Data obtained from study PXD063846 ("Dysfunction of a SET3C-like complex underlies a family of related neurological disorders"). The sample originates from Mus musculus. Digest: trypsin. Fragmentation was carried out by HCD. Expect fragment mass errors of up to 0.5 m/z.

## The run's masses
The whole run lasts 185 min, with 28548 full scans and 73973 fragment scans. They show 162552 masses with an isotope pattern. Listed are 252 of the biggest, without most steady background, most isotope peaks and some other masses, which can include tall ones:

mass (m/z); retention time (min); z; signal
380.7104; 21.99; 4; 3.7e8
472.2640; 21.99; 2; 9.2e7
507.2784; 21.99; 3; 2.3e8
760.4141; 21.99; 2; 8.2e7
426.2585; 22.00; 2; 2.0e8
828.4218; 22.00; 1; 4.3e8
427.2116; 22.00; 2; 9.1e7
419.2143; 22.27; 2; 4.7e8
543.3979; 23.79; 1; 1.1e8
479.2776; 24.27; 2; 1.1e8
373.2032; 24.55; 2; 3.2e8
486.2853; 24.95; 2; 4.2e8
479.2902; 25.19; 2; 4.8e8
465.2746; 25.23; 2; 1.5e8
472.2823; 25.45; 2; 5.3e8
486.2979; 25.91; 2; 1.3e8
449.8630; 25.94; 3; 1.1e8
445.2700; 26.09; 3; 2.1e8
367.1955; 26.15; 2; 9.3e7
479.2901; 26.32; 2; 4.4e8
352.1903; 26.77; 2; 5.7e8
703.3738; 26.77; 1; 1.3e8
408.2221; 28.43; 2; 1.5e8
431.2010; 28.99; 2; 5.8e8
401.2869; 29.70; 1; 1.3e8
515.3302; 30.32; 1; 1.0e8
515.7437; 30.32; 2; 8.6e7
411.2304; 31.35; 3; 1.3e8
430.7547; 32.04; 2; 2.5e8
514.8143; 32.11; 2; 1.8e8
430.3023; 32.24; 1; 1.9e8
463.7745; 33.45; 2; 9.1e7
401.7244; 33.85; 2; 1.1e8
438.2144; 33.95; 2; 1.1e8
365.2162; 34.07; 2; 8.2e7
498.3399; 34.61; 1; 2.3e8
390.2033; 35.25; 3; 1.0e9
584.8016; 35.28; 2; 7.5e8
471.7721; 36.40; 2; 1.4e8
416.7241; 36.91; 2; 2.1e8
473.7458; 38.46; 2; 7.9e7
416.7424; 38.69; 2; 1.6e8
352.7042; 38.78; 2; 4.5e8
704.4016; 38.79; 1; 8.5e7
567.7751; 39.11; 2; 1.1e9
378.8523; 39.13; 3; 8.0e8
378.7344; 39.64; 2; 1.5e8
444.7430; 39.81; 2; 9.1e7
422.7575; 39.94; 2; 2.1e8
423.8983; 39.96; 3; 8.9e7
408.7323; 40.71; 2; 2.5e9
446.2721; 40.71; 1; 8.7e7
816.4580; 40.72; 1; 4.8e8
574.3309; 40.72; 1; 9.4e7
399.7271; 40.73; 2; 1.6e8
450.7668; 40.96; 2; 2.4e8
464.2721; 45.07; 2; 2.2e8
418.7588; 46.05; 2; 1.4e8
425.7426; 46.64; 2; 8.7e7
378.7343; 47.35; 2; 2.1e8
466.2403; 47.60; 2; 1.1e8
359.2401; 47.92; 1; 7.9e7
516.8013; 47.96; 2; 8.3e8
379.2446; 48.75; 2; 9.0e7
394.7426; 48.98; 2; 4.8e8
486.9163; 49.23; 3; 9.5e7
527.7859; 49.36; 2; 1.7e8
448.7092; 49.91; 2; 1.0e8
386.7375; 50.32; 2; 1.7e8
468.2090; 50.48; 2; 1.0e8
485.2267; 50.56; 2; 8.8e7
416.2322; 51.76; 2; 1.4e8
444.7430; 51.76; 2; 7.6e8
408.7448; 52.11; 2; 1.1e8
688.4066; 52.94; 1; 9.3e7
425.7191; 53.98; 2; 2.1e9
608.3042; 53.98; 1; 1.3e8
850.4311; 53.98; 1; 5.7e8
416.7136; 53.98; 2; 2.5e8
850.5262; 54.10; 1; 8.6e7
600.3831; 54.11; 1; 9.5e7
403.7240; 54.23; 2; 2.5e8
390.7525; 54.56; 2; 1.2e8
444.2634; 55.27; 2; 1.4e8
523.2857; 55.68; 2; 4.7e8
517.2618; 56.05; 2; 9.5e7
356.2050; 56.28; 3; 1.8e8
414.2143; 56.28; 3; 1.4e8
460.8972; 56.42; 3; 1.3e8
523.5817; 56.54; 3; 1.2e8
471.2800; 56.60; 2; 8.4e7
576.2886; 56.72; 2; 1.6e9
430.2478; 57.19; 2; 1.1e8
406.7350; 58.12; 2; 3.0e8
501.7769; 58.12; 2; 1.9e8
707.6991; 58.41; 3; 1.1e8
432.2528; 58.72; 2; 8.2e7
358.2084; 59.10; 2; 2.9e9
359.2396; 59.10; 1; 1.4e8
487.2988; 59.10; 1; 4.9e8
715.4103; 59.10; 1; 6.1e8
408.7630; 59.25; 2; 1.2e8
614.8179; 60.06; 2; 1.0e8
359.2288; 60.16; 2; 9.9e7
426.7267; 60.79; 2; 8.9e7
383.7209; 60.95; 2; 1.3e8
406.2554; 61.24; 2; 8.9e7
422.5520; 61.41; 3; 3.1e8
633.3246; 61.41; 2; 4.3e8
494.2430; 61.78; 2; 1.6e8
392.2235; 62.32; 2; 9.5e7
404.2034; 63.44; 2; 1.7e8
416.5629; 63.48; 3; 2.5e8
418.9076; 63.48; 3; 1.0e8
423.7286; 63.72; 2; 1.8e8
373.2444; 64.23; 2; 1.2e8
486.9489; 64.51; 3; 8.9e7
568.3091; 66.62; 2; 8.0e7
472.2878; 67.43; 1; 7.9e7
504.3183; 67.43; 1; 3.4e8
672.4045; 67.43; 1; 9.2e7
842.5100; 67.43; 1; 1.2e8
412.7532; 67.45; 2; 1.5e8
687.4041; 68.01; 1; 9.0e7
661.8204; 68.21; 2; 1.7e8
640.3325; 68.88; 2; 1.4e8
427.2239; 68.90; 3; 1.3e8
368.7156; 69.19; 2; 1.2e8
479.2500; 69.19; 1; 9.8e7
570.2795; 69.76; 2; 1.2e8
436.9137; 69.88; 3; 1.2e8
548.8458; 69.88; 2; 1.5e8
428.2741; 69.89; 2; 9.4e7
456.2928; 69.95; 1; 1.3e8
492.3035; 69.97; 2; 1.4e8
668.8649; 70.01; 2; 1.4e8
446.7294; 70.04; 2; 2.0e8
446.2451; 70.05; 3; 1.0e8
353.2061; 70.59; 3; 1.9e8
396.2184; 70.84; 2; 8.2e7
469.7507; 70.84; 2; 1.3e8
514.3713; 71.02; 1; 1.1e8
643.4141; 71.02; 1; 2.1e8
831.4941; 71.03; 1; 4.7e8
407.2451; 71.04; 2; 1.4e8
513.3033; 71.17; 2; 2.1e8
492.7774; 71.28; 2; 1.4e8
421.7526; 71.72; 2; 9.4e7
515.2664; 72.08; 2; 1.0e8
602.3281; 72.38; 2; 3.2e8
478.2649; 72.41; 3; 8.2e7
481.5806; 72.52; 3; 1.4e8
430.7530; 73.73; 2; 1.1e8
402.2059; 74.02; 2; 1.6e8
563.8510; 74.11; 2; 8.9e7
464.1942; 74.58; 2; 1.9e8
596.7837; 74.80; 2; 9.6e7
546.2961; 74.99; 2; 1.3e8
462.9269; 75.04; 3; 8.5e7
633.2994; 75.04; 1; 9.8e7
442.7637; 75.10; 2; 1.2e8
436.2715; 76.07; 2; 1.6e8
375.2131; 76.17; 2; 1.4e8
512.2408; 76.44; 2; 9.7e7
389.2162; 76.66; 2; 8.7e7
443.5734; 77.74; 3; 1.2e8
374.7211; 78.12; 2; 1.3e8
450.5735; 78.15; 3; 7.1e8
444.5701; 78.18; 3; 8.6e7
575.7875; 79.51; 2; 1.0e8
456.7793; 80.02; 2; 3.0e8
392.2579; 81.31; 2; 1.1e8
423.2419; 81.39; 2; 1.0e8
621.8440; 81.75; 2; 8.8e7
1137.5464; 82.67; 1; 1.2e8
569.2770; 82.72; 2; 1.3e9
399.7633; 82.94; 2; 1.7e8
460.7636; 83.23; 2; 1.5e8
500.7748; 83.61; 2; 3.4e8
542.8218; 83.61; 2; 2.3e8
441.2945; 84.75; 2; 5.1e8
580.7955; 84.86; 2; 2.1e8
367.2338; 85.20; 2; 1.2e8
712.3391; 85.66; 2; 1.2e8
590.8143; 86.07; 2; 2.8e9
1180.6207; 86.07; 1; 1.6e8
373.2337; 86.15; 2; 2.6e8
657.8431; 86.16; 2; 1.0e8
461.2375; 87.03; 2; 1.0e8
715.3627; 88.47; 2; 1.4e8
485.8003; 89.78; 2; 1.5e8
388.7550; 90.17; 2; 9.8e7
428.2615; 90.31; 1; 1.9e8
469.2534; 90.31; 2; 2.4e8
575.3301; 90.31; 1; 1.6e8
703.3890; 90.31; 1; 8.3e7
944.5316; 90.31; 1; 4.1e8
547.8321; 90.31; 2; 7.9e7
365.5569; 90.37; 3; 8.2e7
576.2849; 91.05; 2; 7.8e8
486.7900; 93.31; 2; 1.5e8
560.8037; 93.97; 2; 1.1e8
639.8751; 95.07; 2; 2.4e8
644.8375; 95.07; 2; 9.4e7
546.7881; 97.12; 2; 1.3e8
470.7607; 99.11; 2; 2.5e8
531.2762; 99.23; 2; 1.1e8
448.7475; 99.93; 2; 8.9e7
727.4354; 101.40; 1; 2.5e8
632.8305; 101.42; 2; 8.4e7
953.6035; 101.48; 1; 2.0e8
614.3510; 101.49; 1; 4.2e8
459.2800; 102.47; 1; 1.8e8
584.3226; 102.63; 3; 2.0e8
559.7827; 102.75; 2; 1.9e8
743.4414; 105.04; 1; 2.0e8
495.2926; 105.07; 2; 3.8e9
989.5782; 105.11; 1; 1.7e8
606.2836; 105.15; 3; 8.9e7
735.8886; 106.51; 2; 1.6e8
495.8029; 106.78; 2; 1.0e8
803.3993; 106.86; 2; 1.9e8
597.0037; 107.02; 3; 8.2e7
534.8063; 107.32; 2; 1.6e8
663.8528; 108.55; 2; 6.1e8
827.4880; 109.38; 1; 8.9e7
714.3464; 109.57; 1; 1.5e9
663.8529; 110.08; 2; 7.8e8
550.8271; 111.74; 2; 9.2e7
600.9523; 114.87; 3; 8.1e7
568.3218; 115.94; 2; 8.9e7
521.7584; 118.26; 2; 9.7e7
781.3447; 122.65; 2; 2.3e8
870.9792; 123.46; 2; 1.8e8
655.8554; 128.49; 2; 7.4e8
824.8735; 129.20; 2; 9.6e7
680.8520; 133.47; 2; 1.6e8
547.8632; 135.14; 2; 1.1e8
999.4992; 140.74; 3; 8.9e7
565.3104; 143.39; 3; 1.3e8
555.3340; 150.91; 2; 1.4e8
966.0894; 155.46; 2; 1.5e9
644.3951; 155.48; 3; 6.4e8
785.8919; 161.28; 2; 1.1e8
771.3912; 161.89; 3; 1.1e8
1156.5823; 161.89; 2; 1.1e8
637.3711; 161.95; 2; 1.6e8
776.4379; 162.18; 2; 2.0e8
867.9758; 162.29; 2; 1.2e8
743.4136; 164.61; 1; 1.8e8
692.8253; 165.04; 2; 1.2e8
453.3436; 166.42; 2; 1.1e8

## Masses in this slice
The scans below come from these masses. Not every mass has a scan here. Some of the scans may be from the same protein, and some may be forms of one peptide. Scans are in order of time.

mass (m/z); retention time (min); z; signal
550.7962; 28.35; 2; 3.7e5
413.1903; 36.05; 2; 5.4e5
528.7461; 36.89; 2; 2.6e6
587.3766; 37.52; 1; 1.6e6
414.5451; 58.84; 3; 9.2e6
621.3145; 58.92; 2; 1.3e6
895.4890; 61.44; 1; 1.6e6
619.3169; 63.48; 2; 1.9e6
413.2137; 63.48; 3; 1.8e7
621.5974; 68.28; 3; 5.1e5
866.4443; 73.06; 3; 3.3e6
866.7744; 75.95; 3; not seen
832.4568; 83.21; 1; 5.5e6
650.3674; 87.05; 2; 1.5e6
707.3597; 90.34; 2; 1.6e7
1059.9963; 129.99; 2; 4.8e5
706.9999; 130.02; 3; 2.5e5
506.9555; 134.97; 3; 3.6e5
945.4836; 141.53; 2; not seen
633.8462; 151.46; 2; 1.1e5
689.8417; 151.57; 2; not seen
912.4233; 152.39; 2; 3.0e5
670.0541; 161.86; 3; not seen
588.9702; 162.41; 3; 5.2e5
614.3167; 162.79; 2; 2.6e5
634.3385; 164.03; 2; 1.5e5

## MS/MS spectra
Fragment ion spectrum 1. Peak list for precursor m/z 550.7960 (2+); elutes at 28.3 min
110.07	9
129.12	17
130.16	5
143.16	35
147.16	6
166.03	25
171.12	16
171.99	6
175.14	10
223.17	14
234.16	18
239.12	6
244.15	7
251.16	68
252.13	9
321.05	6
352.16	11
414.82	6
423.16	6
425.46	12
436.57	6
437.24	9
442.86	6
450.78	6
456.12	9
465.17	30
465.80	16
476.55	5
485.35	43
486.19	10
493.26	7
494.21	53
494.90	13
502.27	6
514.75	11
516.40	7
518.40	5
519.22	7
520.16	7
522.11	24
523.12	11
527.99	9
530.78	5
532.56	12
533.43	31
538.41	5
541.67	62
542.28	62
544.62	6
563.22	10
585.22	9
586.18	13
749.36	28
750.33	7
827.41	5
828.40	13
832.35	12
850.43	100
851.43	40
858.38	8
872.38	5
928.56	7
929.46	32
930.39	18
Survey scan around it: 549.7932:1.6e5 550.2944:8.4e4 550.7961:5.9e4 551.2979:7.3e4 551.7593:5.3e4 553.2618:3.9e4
Suggested sequence: IHTGERPYK [0.75]; else IHTGEKPYR [0.05]
The fragments do not clearly separate these candidates.
Ion assignments (first sequence):
mz,ion
850.43,y7
251.16,b2
541.67,p-H2O 2+
494.21,y8 2+
851.43,y7 13C
749.36,y6
129.12,y1-H2O
223.17,a2
832.35,y7-H2O
352.16,b3
563.22,y4
110.07,immonium H
520.16,b5-H2O
750.33,y6 13C
147.16,y1
538.41,b5

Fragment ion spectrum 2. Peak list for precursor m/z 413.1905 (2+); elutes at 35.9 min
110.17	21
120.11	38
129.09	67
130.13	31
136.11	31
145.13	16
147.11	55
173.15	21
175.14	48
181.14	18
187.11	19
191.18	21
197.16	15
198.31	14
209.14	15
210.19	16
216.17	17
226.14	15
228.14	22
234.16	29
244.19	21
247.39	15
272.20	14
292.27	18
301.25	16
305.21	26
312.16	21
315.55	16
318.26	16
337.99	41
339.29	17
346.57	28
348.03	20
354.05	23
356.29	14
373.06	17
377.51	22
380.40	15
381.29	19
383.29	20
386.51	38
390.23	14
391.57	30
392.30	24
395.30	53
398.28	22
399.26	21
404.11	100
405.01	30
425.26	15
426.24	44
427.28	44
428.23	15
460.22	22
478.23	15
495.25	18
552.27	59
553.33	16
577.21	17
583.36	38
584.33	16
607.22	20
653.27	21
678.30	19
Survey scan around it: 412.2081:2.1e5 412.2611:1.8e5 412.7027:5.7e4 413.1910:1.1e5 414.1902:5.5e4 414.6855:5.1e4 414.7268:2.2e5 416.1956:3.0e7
Suggested sequence: DGTGW[+3.9949]ASK [0.90]
Ion assignments:
mz,ion
404.11,p-H2O 2+
129.09,y1-H2O
552.27,y5
147.11,y1
234.16,y2
305.21,y3
653.27,y6
173.15,b2
495.25,y4
216.17,y2-H2O
553.33,y5 13C
145.13,a2

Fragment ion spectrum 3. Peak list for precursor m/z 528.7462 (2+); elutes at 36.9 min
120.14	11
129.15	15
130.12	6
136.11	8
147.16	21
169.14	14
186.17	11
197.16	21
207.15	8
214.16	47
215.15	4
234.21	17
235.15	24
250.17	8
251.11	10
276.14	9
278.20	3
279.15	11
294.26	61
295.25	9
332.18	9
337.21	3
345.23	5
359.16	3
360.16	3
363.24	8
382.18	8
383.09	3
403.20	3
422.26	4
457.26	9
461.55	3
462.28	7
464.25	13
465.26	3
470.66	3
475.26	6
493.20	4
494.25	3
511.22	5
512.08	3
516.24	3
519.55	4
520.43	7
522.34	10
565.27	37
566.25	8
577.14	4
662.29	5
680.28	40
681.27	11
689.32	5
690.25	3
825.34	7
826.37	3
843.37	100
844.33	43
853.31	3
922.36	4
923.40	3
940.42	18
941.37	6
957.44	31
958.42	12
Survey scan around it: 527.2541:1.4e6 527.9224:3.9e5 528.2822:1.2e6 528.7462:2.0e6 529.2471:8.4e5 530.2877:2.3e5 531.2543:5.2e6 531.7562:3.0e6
Suggested sequence: VNYDTTESK [0.99]
Ion assignments:
mz,ion
843.37,y7
214.16,b2
844.33,y7 13C
680.28,y6
565.27,y5
957.44,y8
147.16,y1
197.16,b2-NH3
940.42,y8-NH3
234.21,y2
129.15,y1-H2O
464.25,y4
958.42,y8 13C
681.27,y6 13C
186.17,a2
566.25,y5 13C
136.11,immonium Y
363.24,y3
825.34,y7-H2O
941.37,y8-NH3 13C
475.26,b4-NH3
662.29,y6-H2O
345.23,y3-H2O
422.26,y7 2+
465.26,y4 13C
360.16,b3-NH3
359.16,b3-H2O

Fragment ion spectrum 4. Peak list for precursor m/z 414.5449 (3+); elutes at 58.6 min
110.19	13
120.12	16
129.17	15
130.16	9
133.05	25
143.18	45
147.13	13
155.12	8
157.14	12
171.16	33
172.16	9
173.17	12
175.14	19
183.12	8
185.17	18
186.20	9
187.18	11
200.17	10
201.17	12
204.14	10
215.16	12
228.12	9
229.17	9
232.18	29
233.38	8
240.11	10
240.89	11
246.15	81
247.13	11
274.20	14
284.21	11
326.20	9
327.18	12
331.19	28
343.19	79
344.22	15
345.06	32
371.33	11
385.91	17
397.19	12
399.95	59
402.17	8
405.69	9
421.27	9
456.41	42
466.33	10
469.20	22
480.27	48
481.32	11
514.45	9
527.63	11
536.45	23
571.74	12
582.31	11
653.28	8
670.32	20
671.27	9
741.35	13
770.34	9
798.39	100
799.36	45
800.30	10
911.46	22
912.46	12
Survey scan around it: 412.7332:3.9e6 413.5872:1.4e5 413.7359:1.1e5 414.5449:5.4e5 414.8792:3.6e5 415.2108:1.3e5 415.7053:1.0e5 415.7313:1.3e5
Suggested sequence: VAC[+57.0215]IGAW[+3.9949]HPAR [0.90]
Ion assignments:
mz,ion
798.39,y7
246.15,y2
343.19,y3
399.95,y7 2+
480.27,y4
799.36,y7 13C
143.18,a2
456.41,y8 2+
171.16,b2
331.19,b3
536.45,y9 2+
911.46,y8
670.32,y5
175.14,y1
110.19,immonium H
741.35,y6
571.74,y10 2+
157.14,y1-H2O
912.46,y8 13C
481.32,y4 13C
371.33,y6 2+
671.27,y5 13C
229.17,y2-NH3
326.20,y3-NH3
228.12,y2-H2O

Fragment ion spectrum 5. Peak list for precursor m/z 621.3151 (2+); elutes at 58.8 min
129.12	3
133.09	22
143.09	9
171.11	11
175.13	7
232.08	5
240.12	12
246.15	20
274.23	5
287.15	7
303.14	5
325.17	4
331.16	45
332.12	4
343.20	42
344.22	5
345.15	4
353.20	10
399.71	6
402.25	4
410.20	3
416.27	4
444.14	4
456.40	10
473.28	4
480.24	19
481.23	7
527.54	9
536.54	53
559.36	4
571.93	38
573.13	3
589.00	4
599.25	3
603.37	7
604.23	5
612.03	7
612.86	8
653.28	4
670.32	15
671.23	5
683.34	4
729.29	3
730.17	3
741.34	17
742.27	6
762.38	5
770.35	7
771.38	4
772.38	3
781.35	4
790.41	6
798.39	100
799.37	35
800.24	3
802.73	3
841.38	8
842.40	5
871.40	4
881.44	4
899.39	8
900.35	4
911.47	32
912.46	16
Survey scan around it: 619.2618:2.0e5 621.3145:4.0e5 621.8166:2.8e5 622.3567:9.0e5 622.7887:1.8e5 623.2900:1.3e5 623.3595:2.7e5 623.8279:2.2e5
Same neutral mass as scan 4, at another charge and at about the same time. Shared peaks include that scan's y5, y6, y7, y7 2+, y8, y8 2+, y9 2+ and y10 2+.
Suggested sequence: VAC[+57.0215]IGAW[+3.9949]HPAR [0.90]
Ion assignments:
mz,ion
798.39,y7
536.54,y9 2+
331.16,b3
343.20,y3
571.93,y10 2+
799.37,y7 13C
911.47,y8
246.15,y2
480.24,y4
741.34,y6
912.46,y8 13C
670.32,y5
171.11,b2
456.40,y8 2+
143.09,a2
899.39,b8
481.23,y4 13C
175.13,y1
399.71,y7 2+
742.27,y6 13C
671.23,y5 13C
762.38,b7
303.14,a3
416.27,a4
653.28,y5-NH3
900.35,b8 13C
871.40,a8
325.17,y3-H2O
473.28,a5
781.35,y7-NH3
444.14,b4
881.44,b8-H2O

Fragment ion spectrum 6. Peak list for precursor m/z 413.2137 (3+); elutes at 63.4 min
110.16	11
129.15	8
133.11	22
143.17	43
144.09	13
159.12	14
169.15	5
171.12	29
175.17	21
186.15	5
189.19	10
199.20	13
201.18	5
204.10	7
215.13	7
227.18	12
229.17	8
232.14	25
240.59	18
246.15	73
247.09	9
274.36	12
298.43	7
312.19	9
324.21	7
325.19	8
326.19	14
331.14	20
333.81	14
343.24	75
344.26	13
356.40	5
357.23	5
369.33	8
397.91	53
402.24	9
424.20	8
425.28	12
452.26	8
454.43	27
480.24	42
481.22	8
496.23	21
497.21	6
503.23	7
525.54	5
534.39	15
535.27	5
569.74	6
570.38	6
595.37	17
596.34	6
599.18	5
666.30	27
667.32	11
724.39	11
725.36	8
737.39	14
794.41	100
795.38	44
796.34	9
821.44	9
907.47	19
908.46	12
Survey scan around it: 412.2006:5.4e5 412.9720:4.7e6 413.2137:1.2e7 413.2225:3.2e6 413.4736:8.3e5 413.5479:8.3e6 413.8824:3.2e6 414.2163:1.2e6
Relative to scan 4, the neutral mass is about 3.99 Da lighter. Recurring here: scan 4's b2, b3, y1, y2, y3 and y4. Moved by the same mass, divided by the ion's charge: that scan's y5 to 666.30, y6 to 737.39, y6 2+ to 369.33, y7 to 794.41, y7 2+ to 397.91.
Suggested sequence: VAC[+57.0215]IGAWHPAR [0.99]
Ion assignments:
mz,ion
794.41,y7
343.24,y3
246.15,y2
397.91,y7 2+
795.38,y7 13C
143.17,a2
480.24,y4
171.12,b2
454.43,y8 2+
666.30,y5
175.17,y1
331.14,b3
907.47,y8
240.59,y4 2+
534.39,y9 2+
159.12,immonium W
326.19,y3-NH3
737.39,y6
333.81,y5 2+
908.46,y8 13C
667.32,y5 13C
110.16,immonium H
481.22,y4 13C
369.33,y6 2+
229.17,y2-NH3
569.74,y10 2+

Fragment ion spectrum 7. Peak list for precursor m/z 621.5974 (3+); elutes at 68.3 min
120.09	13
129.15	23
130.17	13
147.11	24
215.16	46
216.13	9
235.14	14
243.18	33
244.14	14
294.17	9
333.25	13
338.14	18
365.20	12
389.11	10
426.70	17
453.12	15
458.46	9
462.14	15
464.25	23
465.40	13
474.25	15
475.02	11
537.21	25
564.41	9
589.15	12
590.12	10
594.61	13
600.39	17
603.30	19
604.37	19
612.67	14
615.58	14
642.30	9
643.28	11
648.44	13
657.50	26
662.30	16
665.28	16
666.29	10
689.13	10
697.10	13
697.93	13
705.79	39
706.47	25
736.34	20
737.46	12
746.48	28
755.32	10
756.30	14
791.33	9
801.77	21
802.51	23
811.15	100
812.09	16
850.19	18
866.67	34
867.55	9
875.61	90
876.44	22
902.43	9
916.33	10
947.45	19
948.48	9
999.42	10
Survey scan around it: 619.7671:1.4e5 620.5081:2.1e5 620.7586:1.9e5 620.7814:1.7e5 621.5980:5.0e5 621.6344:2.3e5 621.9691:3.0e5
Suggested sequence: M[+15.9949]W[+3.9949]DPHNDPNAQGDAFK [0.90]
Ion assignments:
mz,ion
705.79,y13 2+
657.50,y12 2+
537.21,y5
147.11,y1
736.34,y7
947.45,y9
338.14,b2
665.28,y6
474.25,y9 2+
453.12,b3
615.58,p-H2O 3+
120.09,immonium F
333.25,y6 2+
365.20,y3
916.33,b7
294.17,y2
948.48,y9 13C
564.41,b9 2+

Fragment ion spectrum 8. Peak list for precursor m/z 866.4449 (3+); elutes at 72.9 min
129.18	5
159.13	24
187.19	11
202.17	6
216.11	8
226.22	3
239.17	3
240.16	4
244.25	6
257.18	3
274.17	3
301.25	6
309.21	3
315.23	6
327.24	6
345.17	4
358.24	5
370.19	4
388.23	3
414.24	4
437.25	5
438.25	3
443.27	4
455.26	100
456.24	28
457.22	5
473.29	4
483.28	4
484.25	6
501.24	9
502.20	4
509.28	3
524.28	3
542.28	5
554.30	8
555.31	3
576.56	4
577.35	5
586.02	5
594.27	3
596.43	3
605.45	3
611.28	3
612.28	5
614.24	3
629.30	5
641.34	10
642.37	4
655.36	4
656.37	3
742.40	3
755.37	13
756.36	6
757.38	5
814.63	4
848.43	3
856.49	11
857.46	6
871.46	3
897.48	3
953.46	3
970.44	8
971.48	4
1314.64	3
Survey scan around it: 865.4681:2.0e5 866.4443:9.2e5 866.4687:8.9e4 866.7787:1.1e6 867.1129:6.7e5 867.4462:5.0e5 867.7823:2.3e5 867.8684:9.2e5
Suggested sequence: SVSNLQKPTQSISQENTNSVPGGPK [0.99]
Ion assignments:
mz,ion
455.26,y5
456.24,y5 13C
159.13,a2
755.37,y8
856.49,y9
187.19,b2
641.34,y7
501.24,b5
970.44,y10
554.30,y6
857.46,y9 13C
301.25,y3
244.25,y2
484.25,b5-NH3
756.36,y8 13C
629.30,b6
437.25,y5-H2O
358.24,y4
542.28,b10 2+
612.28,b6-NH3
483.28,b5-H2O
370.19,b4-H2O
971.48,y10 13C
473.29,a5
502.20,b5 13C
814.63,b15 2+
555.31,y6 13C
953.46,y10-NH3
388.23,b4
614.24,y12 2+
871.46,b16 2+
611.28,b6-H2O
226.22,y2-H2O
274.17,b3
1314.64,y13

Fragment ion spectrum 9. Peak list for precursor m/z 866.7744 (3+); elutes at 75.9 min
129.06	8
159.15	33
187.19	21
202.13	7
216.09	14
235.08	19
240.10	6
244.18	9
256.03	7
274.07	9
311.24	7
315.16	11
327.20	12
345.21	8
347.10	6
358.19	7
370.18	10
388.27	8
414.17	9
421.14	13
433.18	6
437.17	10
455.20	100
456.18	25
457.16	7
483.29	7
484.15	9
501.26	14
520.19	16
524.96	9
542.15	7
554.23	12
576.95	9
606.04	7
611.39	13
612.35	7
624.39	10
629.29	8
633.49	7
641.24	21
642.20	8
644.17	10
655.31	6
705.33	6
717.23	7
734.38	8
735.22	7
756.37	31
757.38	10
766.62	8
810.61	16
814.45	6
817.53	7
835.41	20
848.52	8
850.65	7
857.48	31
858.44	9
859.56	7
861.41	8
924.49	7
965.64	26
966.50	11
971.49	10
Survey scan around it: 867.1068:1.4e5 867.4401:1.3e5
Against scan 8, the neutral mass is about 0.99 Da heavier. The peaks in common include scan 8's b5, b6, b15 2+, y2, y4, y5, y6 and y7.
Suggested sequence: SVSNLQKPTQSISQENTN[+0.9840]SVPGGPK [0.98]
Ion assignments:
mz,ion
455.20,y5
159.15,a2
756.37,y8
857.48,y9
456.18,y5 13C
641.24,y7
187.19,b2
501.26,b5
611.39,b6-H2O
554.23,y6
437.17,y5-H2O
624.39,y7-NH3
971.49,y10
858.44,y9 13C
274.07,b3
484.15,b5-NH3
244.18,y2
129.06,y1-H2O
642.20,y7 13C
629.29,b6
388.27,b4
358.19,y4
633.49,b12-H2O 2+
256.03,b3-H2O
483.29,b5-H2O
814.45,b15 2+

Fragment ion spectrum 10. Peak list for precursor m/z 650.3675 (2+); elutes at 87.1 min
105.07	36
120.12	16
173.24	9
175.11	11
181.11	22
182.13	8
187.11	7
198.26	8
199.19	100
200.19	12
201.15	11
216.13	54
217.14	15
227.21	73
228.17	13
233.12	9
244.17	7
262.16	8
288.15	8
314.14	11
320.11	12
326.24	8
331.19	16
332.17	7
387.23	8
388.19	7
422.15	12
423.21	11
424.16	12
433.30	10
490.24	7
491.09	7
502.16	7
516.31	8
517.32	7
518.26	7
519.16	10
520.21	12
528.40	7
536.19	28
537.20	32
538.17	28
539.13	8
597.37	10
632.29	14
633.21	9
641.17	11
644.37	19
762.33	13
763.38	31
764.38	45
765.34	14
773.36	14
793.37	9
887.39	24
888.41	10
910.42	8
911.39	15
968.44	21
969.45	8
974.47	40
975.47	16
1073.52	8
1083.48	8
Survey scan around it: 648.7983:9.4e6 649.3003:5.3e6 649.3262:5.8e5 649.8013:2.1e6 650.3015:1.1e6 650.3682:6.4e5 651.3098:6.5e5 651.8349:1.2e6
Suggested sequence: LIVSNEQEVLR [0.99]
Ion assignments:
mz,ion
199.19,a2
227.21,b2
974.47,y8
537.20,y9 2+
887.39,y7
644.37,y5
975.47,y8 13C
773.36,y6
175.11,y1
888.41,y7 13C
516.31,y4
326.24,b3
1073.52,y9
387.23,y3
288.15,y2
528.40,y9-H2O 2+

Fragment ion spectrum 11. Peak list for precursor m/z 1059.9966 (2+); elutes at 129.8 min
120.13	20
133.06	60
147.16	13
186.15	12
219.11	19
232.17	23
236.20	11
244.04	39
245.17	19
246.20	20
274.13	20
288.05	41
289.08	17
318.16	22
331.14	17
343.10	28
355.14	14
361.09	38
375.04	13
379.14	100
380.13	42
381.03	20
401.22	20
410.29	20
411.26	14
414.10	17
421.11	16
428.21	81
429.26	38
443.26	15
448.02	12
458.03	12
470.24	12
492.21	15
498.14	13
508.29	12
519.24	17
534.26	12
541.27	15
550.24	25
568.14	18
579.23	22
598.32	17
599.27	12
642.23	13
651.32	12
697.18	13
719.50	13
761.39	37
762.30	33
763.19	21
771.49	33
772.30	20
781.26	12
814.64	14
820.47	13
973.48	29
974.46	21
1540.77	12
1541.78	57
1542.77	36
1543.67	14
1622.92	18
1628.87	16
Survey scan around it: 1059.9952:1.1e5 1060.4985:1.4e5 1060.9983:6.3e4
Suggested sequence: FAC[+57.0215]LSPGYYSPDYGIPSPK [0.50]; else FAC[+57.0215]LSPGYYSPDYGLPSPK [0.50]
I/L variants: identical fragment masses.
Ion assignments (first sequence):
mz,ion
379.14,b3
428.21,y4
244.04,y2
361.09,b3-H2O
761.39,y7
973.48,y9
579.23,b5
974.46,y9 13C
410.29,y4-H2O
219.11,b2
331.14,y3
598.32,y6
541.27,y5
492.21,b4
814.64,y15 2+
147.16,y1
1540.77,y14

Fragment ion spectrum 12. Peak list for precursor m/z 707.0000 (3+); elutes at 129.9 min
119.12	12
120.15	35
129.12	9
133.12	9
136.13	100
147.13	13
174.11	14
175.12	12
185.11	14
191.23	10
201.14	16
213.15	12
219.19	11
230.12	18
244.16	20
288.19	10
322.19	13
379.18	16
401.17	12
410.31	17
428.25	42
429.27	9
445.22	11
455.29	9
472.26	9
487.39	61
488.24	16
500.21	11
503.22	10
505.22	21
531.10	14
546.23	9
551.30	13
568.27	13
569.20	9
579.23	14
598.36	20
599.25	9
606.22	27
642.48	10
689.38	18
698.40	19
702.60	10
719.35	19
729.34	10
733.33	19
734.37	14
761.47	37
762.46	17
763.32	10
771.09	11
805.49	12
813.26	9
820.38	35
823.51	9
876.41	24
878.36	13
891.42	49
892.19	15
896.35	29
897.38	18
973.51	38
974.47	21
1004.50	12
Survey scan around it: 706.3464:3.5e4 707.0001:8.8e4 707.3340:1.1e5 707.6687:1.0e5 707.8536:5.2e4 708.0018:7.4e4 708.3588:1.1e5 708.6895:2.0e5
Suggested sequence: FAC[+57.0215]LSPGYYSPDYGIPSPK [0.50]; else FAC[+57.0215]LSPGYYSPDYGLPSPK [0.50]
I/L variants: identical fragment masses.
Ion assignments (first sequence):
mz,ion
136.13,immonium Y
487.39,y9 2+
428.25,y4
973.51,y9
761.47,y7 or b13 2+
120.15,immonium F
896.35,b8
876.41,y8
974.47,y9 13C
598.36,y6
244.16,y2
733.33,b7
897.38,b8 13C
379.18,b3
201.14,b2-H2O
531.10,y10 2+
579.23,b5
551.30,a5
147.13,y1
878.36,b8-H2O
771.09,y14 2+
219.19,b2
129.12,y1-H2O
429.27,y4 13C
599.25,y6 13C

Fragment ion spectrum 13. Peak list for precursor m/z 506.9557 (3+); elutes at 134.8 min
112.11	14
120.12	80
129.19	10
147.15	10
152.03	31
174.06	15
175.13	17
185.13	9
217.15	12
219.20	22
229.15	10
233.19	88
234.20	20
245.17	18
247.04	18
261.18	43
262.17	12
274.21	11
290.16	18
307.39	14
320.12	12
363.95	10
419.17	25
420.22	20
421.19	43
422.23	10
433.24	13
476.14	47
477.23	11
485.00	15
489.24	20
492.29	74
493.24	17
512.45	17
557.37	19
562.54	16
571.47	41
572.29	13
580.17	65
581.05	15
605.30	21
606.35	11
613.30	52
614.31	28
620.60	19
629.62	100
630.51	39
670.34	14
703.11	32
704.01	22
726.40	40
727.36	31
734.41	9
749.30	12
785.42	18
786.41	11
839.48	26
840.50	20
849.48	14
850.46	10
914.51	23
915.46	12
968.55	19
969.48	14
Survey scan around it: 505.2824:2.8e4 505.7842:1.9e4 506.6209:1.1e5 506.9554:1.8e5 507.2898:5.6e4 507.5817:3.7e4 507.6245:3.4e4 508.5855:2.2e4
Suggested sequence: KVESLLDELAFVR [0.98]
Ion assignments:
mz,ion
120.12,immonium F
492.29,y4
421.19,y3
914.51,b8
605.30,y5
557.37,b5
785.42,b7
493.24,y4 13C
175.13,y1
849.48,y7
670.34,b6
915.46,b8 13C
274.21,y2
786.41,b7 13C
606.35,y5 13C
422.23,y3 13C
734.41,y6

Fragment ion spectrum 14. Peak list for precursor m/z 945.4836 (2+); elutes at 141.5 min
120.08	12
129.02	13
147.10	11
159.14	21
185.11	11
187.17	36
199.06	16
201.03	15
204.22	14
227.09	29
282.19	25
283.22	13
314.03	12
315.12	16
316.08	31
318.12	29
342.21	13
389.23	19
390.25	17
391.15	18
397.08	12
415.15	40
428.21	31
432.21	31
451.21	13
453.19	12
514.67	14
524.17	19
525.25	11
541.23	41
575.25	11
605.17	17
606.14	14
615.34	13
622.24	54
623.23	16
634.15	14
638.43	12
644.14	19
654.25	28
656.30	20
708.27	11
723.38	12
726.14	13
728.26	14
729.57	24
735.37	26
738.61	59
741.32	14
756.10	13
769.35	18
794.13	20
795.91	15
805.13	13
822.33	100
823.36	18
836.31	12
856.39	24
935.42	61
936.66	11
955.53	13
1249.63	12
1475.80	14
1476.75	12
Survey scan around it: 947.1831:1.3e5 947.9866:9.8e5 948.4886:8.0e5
Suggested sequence: VSIDPESNIISIW[+3.9949]NNGK [0.90]
Ion assignments:
mz,ion
822.33,y7
935.42,y8
738.61,y13 2+
622.24,y5
415.15,b4
187.17,b2
432.21,y4
318.12,y3
735.37,y6
282.19,b3-H2O
159.14,a2
823.36,y7 13C
605.17,y5-NH3
795.91,y14 2+
1475.80,y13
728.26,b7
204.22,y2
129.02,y1-H2O
955.53,b9
397.08,b4-H2O
1476.75,y13 13C
1249.63,y11
147.10,y1

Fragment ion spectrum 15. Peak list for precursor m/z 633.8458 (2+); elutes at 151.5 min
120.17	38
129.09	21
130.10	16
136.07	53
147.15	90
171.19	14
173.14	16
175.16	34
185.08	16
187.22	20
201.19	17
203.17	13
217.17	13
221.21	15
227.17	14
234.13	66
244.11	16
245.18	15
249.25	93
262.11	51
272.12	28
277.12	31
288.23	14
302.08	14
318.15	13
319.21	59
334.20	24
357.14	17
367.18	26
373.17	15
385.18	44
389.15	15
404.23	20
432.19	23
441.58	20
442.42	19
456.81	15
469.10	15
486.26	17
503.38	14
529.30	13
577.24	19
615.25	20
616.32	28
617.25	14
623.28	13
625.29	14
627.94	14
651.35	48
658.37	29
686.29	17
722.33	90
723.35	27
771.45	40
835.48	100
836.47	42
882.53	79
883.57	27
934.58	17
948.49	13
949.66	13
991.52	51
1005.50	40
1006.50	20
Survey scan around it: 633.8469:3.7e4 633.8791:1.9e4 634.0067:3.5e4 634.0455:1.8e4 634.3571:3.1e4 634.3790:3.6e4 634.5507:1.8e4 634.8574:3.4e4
Suggested sequence: NFGLIASFLER [0.99]
Ion assignments:
mz,ion
835.48,y7
722.33,y6
234.13,a2
319.21,b3
262.11,b2
651.35,y5
836.47,y7 13C
1005.50,y9
120.17,immonium F
175.16,y1
616.32,b6
723.35,y6 13C
432.19,b4
404.23,a4
1006.50,y9 13C
686.29,b7-NH3
244.11,b2-H2O
503.38,y9 2+
617.25,b6 13C
302.08,b3-NH3
948.49,y8

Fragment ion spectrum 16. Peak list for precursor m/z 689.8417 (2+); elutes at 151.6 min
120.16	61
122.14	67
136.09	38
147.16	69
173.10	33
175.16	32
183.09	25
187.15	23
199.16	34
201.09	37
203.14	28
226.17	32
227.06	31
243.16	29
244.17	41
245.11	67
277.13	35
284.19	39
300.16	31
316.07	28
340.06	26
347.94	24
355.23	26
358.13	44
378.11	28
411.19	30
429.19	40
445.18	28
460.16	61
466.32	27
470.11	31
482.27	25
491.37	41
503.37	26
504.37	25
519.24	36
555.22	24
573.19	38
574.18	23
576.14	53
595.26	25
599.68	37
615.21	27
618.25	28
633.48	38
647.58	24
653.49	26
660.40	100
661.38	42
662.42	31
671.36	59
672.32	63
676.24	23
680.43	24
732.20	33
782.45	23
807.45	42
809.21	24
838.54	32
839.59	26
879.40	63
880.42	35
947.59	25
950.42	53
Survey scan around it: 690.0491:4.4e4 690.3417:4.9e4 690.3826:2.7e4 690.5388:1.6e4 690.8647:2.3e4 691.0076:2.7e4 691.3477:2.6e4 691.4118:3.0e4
Suggested sequence: EDLAAFVEELDK [0.98]
Ion assignments:
mz,ion
147.16,y1
245.11,b2
879.40,y7
120.16,immonium F
950.42,y8
358.13,b3
429.19,b4
880.42,y7 13C
411.19,b4-H2O
615.21,y5-H2O
340.06,b3-H2O
482.27,b5-H2O

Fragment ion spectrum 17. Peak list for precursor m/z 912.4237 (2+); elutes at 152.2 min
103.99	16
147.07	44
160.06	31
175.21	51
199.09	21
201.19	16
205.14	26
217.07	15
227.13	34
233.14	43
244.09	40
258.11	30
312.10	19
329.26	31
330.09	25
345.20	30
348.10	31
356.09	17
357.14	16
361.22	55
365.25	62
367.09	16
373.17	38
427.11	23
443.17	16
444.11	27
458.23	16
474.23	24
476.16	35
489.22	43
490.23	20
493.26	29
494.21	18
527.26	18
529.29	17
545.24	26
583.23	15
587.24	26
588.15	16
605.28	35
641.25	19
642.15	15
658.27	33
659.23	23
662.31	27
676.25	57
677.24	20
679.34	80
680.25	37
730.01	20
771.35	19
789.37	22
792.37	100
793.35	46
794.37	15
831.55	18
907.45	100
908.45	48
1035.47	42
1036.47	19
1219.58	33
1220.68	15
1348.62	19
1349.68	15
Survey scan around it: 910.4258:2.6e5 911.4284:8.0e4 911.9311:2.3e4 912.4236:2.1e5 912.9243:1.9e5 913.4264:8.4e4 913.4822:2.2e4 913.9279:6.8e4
Suggested sequence: MTDQEAIQDLW[+3.9949]QWR [0.55]; else MTDQEAIQDLWQW[+3.9949]R [0.30]
Localization is not certain.
Ion assignments (first sequence):
mz,ion
792.37,y5
907.45,y6
679.34,y4
676.25,b6
361.22,y2
175.21,y1
908.45,y6 13C
793.35,y5 13C
489.22,y3
233.14,b2
1035.47,y7
680.25,y4 13C
605.28,b5
476.16,b4
658.27,b6-H2O
1219.58,y9
348.10,b3
662.31,y4-NH3
587.24,b5-H2O
205.14,a2
789.37,b7
730.01,y11-H2O 2+
677.24,b6 13C
1036.47,y7 13C
1348.62,y10
771.35,b7-H2O
458.23,b4-H2O
1349.68,y10 13C
1220.68,y9 13C

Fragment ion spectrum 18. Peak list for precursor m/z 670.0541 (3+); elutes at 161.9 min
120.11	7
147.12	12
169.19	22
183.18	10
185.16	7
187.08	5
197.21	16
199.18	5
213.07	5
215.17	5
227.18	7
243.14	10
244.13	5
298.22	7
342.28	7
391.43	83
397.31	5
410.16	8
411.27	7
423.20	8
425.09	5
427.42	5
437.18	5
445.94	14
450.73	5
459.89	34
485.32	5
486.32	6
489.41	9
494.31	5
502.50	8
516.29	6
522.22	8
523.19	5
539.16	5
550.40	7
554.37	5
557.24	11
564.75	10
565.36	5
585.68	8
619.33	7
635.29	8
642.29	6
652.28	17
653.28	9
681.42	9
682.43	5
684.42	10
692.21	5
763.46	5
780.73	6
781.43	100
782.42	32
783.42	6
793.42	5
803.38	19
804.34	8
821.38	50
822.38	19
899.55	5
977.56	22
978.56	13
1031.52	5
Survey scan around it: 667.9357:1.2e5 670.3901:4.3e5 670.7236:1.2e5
Suggested sequence: EGLLHN[+0.9840]GVPIPVPPLDVLK [0.95]
Ion assignments:
mz,ion
781.43,y7
391.43,y7 2+
821.38,b8
459.89,b9 2+
782.42,y7 13C
977.56,y9
822.38,b8 13C
803.38,b8-H2O
978.56,y9 13C
147.12,y1
243.14,y2-NH3
564.75,b11 2+
684.42,y6
489.41,y9 2+
550.40,b5
516.29,b10 2+
187.08,b2
1031.52,b10
793.42,a8
450.73,b9-H2O 2+
763.46,y7-H2O

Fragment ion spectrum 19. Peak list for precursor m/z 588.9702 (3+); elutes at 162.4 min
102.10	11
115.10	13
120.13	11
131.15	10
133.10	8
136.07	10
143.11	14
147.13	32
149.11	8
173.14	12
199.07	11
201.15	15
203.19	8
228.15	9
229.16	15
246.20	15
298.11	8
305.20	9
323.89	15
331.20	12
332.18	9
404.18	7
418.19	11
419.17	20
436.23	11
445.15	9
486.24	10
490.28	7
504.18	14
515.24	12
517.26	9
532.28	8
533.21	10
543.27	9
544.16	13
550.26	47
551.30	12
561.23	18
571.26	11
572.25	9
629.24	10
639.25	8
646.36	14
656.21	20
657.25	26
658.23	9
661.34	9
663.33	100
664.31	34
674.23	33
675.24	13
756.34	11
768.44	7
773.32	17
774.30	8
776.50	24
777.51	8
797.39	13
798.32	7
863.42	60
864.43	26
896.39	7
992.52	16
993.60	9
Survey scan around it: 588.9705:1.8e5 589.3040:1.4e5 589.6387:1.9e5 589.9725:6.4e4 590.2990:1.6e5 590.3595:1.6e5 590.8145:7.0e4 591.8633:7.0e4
Suggested sequence: AASNC[+57.0215]GIVESILNW[+3.9949]VK [0.90]
Ion assignments:
mz,ion
663.33,y5
863.42,y7
550.26,y4
664.31,y5 13C
674.23,b7
147.13,y1
864.43,y7 13C
657.25,b7-NH3
776.50,y6
656.21,b7-H2O or b13-H2O 2+
419.17,y3-NH3
561.23,b6
773.32,b8
992.52,y8
229.16,y2-NH3
246.20,y2
504.18,b5
143.11,b2
675.24,b7 13C
115.10,a2
544.16,b6-NH3
551.30,y4 13C
418.19,y3-H2O
436.23,y3
533.21,y4-NH3 or a6
486.24,b10-H2O 2+ or b5-H2O
993.60,y8 13C
228.15,y2-H2O
658.23,b7-NH3 13C
777.51,y6 13C
532.28,y4-H2O
774.30,b8 13C
768.44,y13 2+

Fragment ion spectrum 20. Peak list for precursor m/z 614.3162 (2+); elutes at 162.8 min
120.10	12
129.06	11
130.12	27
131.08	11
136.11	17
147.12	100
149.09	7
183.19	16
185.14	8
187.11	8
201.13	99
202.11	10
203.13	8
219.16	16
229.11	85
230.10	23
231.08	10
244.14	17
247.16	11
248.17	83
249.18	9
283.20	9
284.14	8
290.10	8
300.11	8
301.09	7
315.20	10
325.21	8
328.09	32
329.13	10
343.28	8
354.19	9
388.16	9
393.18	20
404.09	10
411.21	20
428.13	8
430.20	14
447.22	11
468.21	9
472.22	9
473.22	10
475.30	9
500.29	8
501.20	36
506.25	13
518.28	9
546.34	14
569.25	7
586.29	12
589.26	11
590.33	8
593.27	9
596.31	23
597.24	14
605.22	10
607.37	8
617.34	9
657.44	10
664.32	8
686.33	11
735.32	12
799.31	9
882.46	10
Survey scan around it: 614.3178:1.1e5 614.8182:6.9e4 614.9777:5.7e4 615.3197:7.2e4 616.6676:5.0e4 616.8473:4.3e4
Suggested sequence: DIVFAASLYTQ [0.99]
Ion assignments:
mz,ion
147.12,y1
201.13,a2
229.11,b2
248.17,y2
328.09,b3
130.12,y1-NH3
393.18,y3-H2O
411.21,y3
136.11,immonium Y
546.34,b5
506.25,y4-H2O
120.10,immonium F
447.22,a4
686.33,b7-H2O
129.06,y1-H2O
605.22,p-H2O 2+
882.46,y8-H2O
475.30,b4
617.34,b6
518.28,a5
300.11,a3
664.32,y6-H2O

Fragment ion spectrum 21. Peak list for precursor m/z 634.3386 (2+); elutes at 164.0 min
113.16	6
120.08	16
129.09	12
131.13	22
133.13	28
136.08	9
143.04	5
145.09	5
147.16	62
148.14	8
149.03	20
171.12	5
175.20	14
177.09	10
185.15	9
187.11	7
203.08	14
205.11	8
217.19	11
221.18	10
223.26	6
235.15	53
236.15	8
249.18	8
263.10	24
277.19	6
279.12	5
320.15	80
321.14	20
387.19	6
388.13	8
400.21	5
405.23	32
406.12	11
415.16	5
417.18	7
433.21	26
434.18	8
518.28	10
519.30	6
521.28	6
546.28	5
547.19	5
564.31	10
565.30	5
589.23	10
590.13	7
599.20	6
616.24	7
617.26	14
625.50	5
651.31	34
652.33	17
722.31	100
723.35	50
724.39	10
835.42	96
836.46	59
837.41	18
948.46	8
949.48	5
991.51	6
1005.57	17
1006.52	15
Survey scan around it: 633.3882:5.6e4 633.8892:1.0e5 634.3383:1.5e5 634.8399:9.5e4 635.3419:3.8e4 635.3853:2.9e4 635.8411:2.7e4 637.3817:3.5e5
Against scan 15, this peptide measures about 0.99 Da heavier. The peaks in common include scan 15's y1, y5, y6, y7, y8 and y9.
Suggested sequence: N[+0.9840]FGLIASFLER [0.99]
Ion assignments:
mz,ion
722.31,y6
835.42,y7
320.15,b3
836.46,y7 13C
235.15,a2
723.35,y6 13C
651.31,y5
405.23,a4
433.21,b4
263.10,b2
652.33,y5 13C
1005.57,y9
120.08,immonium F
617.26,b6
175.20,y1
564.31,y4
518.28,a5
948.46,y8
434.18,b4 13C
417.18,y3
949.48,y8 13C
415.16,b4-H2O
400.21,y3-NH3
625.50,p-H2O 2+

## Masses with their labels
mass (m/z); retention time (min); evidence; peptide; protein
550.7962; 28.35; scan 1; IHTGERPYK (uncertain); -
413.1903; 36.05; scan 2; DGTGW[+3.9949]ASK; -
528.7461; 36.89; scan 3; VNYDTTESK; Snrnp70
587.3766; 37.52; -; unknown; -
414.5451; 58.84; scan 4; VAC[+57.0215]IGAW[+3.9949]HPAR; Rpl3 (or a close relative)
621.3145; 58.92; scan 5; VAC[+57.0215]IGAW[+3.9949]HPAR; Rpl3 (or a close relative)
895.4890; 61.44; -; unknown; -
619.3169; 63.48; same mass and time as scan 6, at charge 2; VAC[+57.0215]IGAWHPAR; Rpl3 (or a close relative)
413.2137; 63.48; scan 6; VAC[+57.0215]IGAWHPAR; Rpl3 (or a close relative)
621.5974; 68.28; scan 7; M[+15.9949]W[+3.9949]DPHNDPNAQGDAFK; Snrnp70
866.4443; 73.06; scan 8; SVSNLQKPTQSISQENTNSVPGGPK; -
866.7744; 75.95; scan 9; SVSNLQKPTQSISQENTN[+0.9840]SVPGGPK; -
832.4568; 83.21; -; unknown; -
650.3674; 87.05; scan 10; LIVSNEQEVLR; -
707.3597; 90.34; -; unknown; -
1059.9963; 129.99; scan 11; FAC[+57.0215]LSPGYYSPDYGIPSPK (I or L uncertain); -
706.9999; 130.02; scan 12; FAC[+57.0215]LSPGYYSPDYGIPSPK (I or L uncertain); -
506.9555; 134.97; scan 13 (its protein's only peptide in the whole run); KVESLLDELAFVR; Ina (rests on one peptide)
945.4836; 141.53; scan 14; VSIDPESNIISIW[+3.9949]NNGK; Top2b
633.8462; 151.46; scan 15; NFGLIASFLER; -
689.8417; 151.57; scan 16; EDLAAFVEELDK; Top2b
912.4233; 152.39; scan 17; MTDQEAIQDLW[+3.9949]QWR (site uncertain); -
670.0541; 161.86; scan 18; EGLLHN[+0.9840]GVPIPVPPLDVLK; -
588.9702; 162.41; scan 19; AASNC[+57.0215]GIVESILNW[+3.9949]VK; Top2b
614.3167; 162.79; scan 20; DIVFAASLYTQ; -
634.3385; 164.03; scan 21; N[+0.9840]FGLIASFLER; -

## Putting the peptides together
- Scans 3 and 7: 2 peptides of U1 small nuclear ribonucleoprotein 70 kDa (Snrnp70, Q62376). These scans cover residues 88-103 and 110-118 of its 448 residues.
- Scans 14, 16 and 19: 3 peptides of DNA topoisomerase 2-beta (Top2b, Q64511). These scans cover residues 116-132, 410-425 and 1175-1186 of its 1612 residues.